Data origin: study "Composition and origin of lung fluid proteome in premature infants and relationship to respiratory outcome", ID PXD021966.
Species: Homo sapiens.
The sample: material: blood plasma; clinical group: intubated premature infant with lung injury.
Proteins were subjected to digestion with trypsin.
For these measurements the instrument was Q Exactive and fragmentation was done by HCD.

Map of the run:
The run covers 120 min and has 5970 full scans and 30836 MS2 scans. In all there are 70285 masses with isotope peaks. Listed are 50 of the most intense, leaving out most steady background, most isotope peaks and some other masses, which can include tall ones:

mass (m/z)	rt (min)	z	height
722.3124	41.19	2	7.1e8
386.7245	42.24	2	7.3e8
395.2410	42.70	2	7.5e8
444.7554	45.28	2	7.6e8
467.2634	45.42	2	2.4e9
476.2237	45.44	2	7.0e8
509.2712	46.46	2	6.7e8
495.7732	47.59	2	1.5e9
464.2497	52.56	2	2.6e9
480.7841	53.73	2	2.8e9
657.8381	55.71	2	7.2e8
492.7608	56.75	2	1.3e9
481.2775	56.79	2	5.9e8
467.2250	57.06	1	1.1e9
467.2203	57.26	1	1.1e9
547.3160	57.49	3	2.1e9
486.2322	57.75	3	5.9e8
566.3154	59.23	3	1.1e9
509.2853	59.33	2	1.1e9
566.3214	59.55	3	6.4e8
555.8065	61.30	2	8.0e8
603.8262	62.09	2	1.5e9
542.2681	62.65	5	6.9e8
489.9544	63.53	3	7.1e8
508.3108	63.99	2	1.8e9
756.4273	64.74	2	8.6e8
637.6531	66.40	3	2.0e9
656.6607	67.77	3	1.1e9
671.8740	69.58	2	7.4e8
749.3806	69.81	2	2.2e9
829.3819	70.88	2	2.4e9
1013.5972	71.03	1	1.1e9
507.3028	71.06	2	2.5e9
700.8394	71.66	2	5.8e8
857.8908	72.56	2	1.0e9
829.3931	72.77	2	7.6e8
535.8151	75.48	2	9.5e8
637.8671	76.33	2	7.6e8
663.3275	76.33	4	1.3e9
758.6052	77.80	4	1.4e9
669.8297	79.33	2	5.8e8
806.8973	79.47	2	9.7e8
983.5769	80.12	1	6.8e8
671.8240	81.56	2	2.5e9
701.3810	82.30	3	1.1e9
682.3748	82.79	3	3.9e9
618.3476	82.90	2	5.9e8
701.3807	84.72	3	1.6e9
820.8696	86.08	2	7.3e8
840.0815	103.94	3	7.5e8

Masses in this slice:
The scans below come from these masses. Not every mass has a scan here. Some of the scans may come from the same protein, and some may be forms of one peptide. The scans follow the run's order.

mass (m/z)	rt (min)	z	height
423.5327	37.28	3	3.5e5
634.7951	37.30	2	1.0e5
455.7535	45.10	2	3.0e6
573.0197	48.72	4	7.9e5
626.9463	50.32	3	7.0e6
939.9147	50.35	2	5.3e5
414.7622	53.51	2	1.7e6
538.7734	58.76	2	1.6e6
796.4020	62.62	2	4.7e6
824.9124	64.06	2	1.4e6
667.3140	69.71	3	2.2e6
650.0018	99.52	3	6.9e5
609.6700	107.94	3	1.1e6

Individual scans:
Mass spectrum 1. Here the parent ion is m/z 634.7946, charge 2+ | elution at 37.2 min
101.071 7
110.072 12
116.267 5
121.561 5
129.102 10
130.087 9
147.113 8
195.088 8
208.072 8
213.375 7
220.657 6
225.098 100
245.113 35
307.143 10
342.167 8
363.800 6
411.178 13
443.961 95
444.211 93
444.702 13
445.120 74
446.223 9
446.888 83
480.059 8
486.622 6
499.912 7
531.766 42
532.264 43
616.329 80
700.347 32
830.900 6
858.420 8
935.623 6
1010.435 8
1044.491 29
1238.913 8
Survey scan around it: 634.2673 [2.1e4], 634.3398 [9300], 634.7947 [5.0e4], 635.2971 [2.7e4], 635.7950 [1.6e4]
Peptide: SHWSAPAPQC[Carbamidomethyl]K 99%
What each peak is:
| m/z | ion |
|---|---|
| 147.113 | y1 |
| 307.143 | y2 |
| 532.264 | y4 |
| 700.347 | y6 |
| 858.420 | y8 |
| 1044.491 | y9 |
| 225.098 | b2 |
| 411.178 | b3 |
| 129.102 | y1-H2O |
| 130.087 | y1-NH3 |
| 342.167 | y6-NH3 2+ |
| 101.071 | imm Q |
| 110.072 | imm H |

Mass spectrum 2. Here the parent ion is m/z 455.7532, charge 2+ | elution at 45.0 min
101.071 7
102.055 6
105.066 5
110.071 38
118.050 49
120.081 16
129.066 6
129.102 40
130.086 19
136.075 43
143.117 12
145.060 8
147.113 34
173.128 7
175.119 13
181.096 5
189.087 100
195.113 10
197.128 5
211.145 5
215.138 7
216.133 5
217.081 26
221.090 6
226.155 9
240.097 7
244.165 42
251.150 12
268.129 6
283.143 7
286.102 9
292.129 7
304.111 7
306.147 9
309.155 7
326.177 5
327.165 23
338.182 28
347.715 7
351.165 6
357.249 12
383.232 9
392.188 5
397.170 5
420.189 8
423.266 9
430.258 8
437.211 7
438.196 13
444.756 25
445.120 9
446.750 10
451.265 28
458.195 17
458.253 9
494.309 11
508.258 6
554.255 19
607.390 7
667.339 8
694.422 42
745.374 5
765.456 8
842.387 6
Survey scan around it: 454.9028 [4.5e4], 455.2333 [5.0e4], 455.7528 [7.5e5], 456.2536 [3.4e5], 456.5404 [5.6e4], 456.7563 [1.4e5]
Peptide: DTLHSLPK 85%
What each peak is:
| m/z | ion |
|---|---|
| 147.113 | y1 |
| 244.165 | y2 |
| 357.249 | y3 |
| 694.422 | y6 |
| 347.715 | y6 2+ |
| 217.081 | b2 |
| 554.255 | b5 |
| 667.339 | b6 |
| 129.102 | y1-H2O |
| 130.086 | y1-NH3 |
| 226.155 | y2-H2O |
| 189.087 | a2 |
| 446.750 | precursor-H2O 2+ |
| 338.182 | internal LHS |
| 451.265 | internal LHSL |
| 110.071 | imm H |

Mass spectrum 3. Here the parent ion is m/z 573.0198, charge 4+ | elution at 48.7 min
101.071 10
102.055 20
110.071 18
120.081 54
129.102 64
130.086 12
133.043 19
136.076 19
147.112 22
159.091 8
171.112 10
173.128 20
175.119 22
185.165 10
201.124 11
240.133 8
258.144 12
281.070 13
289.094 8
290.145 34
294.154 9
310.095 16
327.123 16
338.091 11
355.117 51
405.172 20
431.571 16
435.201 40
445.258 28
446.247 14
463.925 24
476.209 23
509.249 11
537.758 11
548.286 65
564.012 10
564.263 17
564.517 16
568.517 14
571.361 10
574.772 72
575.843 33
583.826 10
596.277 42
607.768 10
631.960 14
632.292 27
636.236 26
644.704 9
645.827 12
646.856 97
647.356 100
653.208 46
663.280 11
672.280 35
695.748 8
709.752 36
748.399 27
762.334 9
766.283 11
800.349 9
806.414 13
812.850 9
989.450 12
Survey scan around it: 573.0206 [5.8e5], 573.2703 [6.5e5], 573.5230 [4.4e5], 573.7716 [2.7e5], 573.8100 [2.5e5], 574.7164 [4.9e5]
Peptide: C[Carbamidomethyl]H[Carbamidomethyl]PGYKPTTDEPTTVIC[Carbamidomethyl]QK 45%; [Carbamidomethyl]-C[Carbamidomethyl]HPGYKPTTDEPTTVIC[Carbamidomethyl]QK 30%
The fragments leave the site open.
What each peak is under the best match:
| m/z | ion |
|---|---|
| 147.112 | y1 |
| 435.201 | y3 |
| 548.286 | y4 |
| 647.356 | y5 |
| 748.399 | y6 |
| 355.117 | b2 |
| 800.349 | b6 |
| 607.768 | b10 2+ |
| 672.280 | b11 2+ |
| 129.102 | y1-H2O |
| 130.086 | y1-NH3 |
| 258.144 | y2-NH3 |
| 663.280 | b11-H2O 2+ |
| 762.334 | b13-H2O 2+ |
| 812.850 | b14-H2O 2+ |
| 133.043 | a1 |
| 327.123 | a2 |
| 568.517 | precursor-H2O 4+ |
| 101.071 | imm Q |
| 102.055 | imm E |
| 110.071 | imm H |
| 136.076 | imm Y |

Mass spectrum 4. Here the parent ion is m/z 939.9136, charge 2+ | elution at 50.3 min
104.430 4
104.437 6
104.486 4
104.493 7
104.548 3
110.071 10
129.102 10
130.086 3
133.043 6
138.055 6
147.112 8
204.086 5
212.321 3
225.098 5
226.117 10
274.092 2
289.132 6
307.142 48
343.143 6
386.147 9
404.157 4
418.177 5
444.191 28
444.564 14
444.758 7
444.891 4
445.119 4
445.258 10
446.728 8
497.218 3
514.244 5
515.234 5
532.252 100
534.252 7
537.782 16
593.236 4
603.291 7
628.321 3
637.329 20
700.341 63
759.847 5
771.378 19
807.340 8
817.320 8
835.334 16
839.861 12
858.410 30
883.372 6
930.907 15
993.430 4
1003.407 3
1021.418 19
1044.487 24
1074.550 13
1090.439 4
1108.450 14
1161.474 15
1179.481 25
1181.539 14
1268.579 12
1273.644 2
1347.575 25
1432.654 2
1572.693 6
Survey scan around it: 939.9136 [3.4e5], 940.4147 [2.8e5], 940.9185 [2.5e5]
Relative to scan 1, the neutral mass is about 610.24 Da heavier. The peaks in common include scan 1's y1, y2, y4, y6, y8 and y9. Moved by the same mass: scan 1's b2 to 835.334 (b7 here), b3 to 1021.418 (b8 here).
Peptide: LSC[Carbamidomethyl]SYSHWSAPAPQC[Carbamidomethyl]K 99%
What each peak is:
| m/z | ion |
|---|---|
| 147.112 | y1 |
| 307.142 | y2 |
| 532.252 | y4 |
| 603.291 | y5 |
| 700.341 | y6 |
| 771.378 | y7 |
| 858.410 | y8 |
| 1044.487 | y9 |
| 1181.539 | y10 |
| 1268.579 | y11 |
| 759.847 | y13 2+ |
| 839.861 | y14 2+ |
| 883.372 | y15 2+ |
| 835.334 | b7 |
| 1021.418 | b8 |
| 1108.450 | b9 |
| 1179.481 | b10 |
| 1347.575 | b12 |
| 1572.693 | b14 |
| 129.102 | y1-H2O |
| 130.086 | y1-NH3 |
| 289.132 | y2-H2O |
| 418.177 | y3-NH3 |
| 514.244 | y4-H2O |
| 343.143 | b3-H2O |
| 593.236 | b5-H2O |
| 817.320 | b7-H2O |
| 1003.407 | b8-H2O |
| 1090.439 | b9-H2O |
| 1161.474 | b10-H2O |
| 807.340 | a7 |
| 930.907 | precursor-H2O 2+ |
| 225.098 | internal SH |
| 226.117 | internal PQ |
| 386.147 | internal PQC[Carbamidomethyl] |
| 110.071 | imm H |
| 133.043 | imm C(cam) |

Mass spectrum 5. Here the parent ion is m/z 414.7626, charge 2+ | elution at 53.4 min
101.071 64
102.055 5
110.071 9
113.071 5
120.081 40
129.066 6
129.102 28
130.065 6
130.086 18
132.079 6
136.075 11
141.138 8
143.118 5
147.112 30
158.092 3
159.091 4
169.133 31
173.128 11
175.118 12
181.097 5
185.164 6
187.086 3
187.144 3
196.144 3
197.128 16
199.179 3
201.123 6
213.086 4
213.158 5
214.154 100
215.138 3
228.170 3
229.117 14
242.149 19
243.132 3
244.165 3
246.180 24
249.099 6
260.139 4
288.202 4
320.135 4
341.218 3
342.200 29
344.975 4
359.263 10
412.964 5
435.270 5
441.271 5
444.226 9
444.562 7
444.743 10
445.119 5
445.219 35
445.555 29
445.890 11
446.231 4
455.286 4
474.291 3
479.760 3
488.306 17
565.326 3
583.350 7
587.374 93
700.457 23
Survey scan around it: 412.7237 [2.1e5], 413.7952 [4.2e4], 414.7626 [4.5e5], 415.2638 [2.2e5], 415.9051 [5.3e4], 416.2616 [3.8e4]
Peptide: QILLDVK 98%
What each peak is:
| m/z | ion |
|---|---|
| 147.112 | y1 |
| 246.180 | y2 |
| 474.291 | y4 |
| 587.374 | y5 |
| 700.457 | y6 |
| 242.149 | b2 |
| 129.102 | y1-H2O |
| 130.086 | y1-NH3 |
| 228.170 | y2-H2O |
| 101.071 | a1 |
| 214.154 | a2 |
| 201.123 | internal LD-CO |
| 229.117 | internal LD |
| 342.200 | internal LLD |
| 441.271 | internal LLDV |
| 455.286 | internal ILLD |

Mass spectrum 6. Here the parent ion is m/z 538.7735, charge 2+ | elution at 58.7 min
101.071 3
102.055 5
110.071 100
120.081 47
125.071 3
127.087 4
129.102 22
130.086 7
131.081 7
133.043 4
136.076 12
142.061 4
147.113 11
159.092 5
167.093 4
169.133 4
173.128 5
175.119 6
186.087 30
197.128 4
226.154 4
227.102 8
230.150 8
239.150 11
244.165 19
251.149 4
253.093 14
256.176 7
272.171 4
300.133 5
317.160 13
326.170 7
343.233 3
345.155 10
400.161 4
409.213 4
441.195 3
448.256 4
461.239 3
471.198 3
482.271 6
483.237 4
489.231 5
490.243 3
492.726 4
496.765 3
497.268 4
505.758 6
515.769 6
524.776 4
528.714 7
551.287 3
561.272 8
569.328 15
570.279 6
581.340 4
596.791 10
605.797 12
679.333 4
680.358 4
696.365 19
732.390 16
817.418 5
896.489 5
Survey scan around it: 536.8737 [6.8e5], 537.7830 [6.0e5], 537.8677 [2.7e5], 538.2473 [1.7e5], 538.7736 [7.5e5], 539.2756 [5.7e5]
Peptide: [Carbamidomethyl]-TWYPEVPK 60%
What each peak is:
| m/z | ion |
|---|---|
| 147.113 | y1 |
| 244.165 | y2 |
| 343.233 | y3 |
| 569.328 | y5 |
| 732.390 | y6 |
| 345.155 | b2 |
| 129.102 | y1-H2O |
| 130.086 | y1-NH3 |
| 226.154 | y2-H2O |
| 131.081 | a1 |
| 317.160 | a2 |
| 326.170 | internal PEV |
| 489.231 | internal YPEV |
| 102.055 | imm E |
| 136.076 | imm Y |
| 159.092 | imm W |

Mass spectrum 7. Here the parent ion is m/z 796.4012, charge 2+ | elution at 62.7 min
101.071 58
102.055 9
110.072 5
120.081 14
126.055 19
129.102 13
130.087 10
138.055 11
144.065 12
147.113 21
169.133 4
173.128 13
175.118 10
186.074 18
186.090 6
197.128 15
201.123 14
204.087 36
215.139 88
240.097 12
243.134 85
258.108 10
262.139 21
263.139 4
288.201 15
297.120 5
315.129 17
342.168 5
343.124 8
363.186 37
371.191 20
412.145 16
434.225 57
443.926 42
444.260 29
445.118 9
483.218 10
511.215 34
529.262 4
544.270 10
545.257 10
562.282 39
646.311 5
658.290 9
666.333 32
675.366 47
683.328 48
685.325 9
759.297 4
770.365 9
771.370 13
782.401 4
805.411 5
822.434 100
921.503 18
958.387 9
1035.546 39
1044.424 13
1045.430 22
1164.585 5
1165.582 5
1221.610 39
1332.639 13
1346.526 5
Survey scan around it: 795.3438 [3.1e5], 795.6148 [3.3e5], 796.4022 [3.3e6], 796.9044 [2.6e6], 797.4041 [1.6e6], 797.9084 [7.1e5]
Peptide: LEQGENVFLQATDK 99%
What each peak is:
| m/z | ion |
|---|---|
| 147.113 | y1 |
| 262.139 | y2 |
| 363.186 | y3 |
| 434.225 | y4 |
| 562.282 | y5 |
| 675.366 | y6 |
| 822.434 | y7 |
| 921.503 | y8 |
| 1035.546 | y9 |
| 1164.585 | y10 |
| 1221.610 | y11 |
| 243.134 | b2 |
| 371.191 | b3 |
| 770.365 | b7 |
| 129.102 | y1-H2O |
| 130.087 | y1-NH3 |
| 544.270 | y5-H2O |
| 545.257 | y5-NH3 |
| 805.411 | y7-NH3 |
| 1332.639 | y12-NH3 |
| 666.333 | y12-H2O 2+ |
| 215.139 | a2 |
| 240.097 | internal EQ-H2O |
| 258.108 | internal EQ |
| 297.120 | internal EQG-H2O |
| 315.129 | internal EQG |
| 101.071 | imm Q |
| 102.055 | imm E |
| 120.081 | imm F |
| 1165.582 | y10 isotope |

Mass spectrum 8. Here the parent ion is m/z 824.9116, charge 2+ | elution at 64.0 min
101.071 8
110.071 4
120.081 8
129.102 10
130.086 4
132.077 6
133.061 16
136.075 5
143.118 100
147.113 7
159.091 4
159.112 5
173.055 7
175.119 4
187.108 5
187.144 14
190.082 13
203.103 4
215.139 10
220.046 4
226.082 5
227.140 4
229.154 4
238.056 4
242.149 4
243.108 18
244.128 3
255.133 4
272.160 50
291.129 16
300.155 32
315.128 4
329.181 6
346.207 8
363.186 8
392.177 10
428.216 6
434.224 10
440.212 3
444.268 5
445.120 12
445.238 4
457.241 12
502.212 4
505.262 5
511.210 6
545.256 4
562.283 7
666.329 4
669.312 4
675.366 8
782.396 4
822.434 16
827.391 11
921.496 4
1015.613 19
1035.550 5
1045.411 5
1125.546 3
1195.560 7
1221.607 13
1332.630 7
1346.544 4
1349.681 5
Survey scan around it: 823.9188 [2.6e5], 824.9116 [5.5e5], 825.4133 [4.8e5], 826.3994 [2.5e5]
Against scan 7, the neutral mass is about 57.02 Da heavier. The peaks in common include scan 7's y3, y4, y5, y6, y7, y8, y9 and y11. Moved by the same mass: that scan's b2 to 300.155, b3 to 428.216, b7 to 827.391.
Peptide: [Carbamidomethyl]-LEQGENVFLQATDK 60%; LE[Carbamidomethyl]QGENVFLQATDK 10%
The fragments leave the site open.
What each peak is under the best match:
| m/z | ion |
|---|---|
| 147.113 | y1 |
| 363.186 | y3 |
| 434.224 | y4 |
| 562.283 | y5 |
| 675.366 | y6 |
| 822.434 | y7 |
| 921.496 | y8 |
| 1035.550 | y9 |
| 1221.607 | y11 |
| 1349.681 | y12 |
| 300.155 | b2 |
| 428.216 | b3 |
| 827.391 | b7 |
| 129.102 | y1-H2O |
| 130.086 | y1-NH3 |
| 244.128 | y2-H2O |
| 545.256 | y5-NH3 |
| 1332.630 | y12-NH3 |
| 666.329 | y12-H2O 2+ |
| 143.118 | a1 |
| 272.160 | a2 |
| 242.149 | internal LQ |
| 315.128 | internal EQG |
| 101.071 | imm Q |
| 120.081 | imm F |

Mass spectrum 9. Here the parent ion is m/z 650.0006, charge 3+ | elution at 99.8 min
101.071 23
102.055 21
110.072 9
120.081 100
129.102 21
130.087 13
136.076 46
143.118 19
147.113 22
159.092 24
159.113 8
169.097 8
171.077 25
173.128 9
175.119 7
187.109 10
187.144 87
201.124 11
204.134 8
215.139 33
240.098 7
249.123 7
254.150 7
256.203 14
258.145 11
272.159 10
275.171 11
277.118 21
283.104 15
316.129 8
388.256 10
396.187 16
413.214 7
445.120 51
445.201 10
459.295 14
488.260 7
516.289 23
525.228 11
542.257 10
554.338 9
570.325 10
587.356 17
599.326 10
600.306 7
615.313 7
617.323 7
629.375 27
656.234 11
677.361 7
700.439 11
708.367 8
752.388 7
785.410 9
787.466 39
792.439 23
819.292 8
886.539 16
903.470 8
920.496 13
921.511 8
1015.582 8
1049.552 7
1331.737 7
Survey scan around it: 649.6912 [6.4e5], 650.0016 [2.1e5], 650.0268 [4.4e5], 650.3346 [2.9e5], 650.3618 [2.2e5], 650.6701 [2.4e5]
Peptide: [Carbamidomethyl]-QNLEPLFEQYINNLR 75%
What each peak is:
| m/z | ion |
|---|---|
| 175.119 | y1 |
| 516.289 | y4 |
| 629.375 | y5 |
| 792.439 | y6 |
| 920.496 | y7 |
| 413.214 | b3 |
| 542.257 | b4 |
| 752.388 | b6 |
| 903.470 | y7-NH3 |
| 283.104 | b2-NH3 |
| 396.187 | b3-NH3 |
| 525.228 | b4-NH3 |
| 615.313 | internal PLFEQ |
| 101.071 | imm Q |
| 102.055 | imm E |
| 120.081 | imm F |
| 136.076 | imm Y |

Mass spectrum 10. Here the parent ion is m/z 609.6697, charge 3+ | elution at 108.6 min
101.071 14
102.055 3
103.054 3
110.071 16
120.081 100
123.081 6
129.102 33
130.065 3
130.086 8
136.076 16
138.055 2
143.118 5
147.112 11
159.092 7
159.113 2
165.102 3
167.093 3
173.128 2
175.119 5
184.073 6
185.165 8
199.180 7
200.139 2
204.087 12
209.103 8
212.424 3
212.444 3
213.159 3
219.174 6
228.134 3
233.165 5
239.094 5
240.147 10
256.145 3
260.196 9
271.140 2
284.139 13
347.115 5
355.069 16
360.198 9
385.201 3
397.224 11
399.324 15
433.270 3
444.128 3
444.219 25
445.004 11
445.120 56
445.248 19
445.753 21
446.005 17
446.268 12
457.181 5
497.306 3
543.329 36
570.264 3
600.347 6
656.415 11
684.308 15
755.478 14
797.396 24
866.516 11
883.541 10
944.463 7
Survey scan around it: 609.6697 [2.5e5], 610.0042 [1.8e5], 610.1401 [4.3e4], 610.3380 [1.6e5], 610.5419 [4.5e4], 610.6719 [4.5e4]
Peptide: [Carbamidomethyl]-DFHINLFQVLPWLK 40%; DFH[Carbamidomethyl]INLFQVLPWLK 25%; D[Carbamidomethyl]FHINLFQVLPWLK 5%
The fragments leave the site open.
What each peak is under the best match:
| m/z | ion |
|---|---|
| 147.112 | y1 |
| 260.196 | y2 |
| 446.268 | y3 |
| 543.329 | y4 |
| 656.415 | y5 |
| 755.478 | y6 |
| 883.541 | y7 |
| 457.181 | b3 |
| 570.264 | b4 |
| 684.308 | b5 |
| 797.396 | b6 |
| 944.463 | b7 |
| 129.102 | y1-H2O |
| 130.086 | y1-NH3 |
| 866.516 | y7-NH3 |
| 185.165 | internal VL-CO |
| 200.139 | internal IN-CO |
| 213.159 | internal VL |
| 228.134 | internal IN |
| 256.145 | internal PW-CO |
| 284.139 | internal PW |
| 397.224 | internal LPW |
| 101.071 | imm Q |
| 110.071 | imm H |
| 120.081 | imm F |
| 159.092 | imm W |

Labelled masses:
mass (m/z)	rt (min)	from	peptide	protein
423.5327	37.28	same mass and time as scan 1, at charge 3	SHWSAPAPQC[Carbamidomethyl]K	C4BPA
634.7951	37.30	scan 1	SHWSAPAPQC[Carbamidomethyl]K	C4BPA
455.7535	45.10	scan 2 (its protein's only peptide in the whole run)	DTLHSLPK	ARHGEF1 (rests on one peptide)
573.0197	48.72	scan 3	C[Carbamidomethyl]H[Carbamidomethyl]PGYKPTTDEPTTVIC[Carbamidomethyl]QK (only a guess)	C4BPA, if the peptide is right
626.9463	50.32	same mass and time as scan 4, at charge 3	LSC[Carbamidomethyl]SYSHWSAPAPQC[Carbamidomethyl]K	C4BPA
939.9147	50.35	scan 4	LSC[Carbamidomethyl]SYSHWSAPAPQC[Carbamidomethyl]K	C4BPA
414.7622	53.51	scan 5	QILLDVK	KRT16 (or a close relative), a contaminant
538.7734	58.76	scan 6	[Carbamidomethyl]-TWYPEVPK (uncertain)	C4BPA, if the peptide is right
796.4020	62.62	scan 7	LEQGENVFLQATDK	C1QB
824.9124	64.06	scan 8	[Carbamidomethyl]-LEQGENVFLQATDK (uncertain)	C1QB, if the peptide is right
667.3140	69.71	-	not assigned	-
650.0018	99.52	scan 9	[Carbamidomethyl]-QNLEPLFEQYINNLR (uncertain)	KRT6B (or a close relative), a contaminant, if the peptide is right
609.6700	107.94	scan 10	[Carbamidomethyl]-DFHINLFQVLPWLK (only a guess)	CFB, if the peptide is right

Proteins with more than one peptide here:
- Scans 1 and 4: 2 peptides of C4b-binding protein alpha chain (C4BPA, P04003). These scans cover residues 466-481 of its 597 residues. Scans 3 and 6 may belong here too.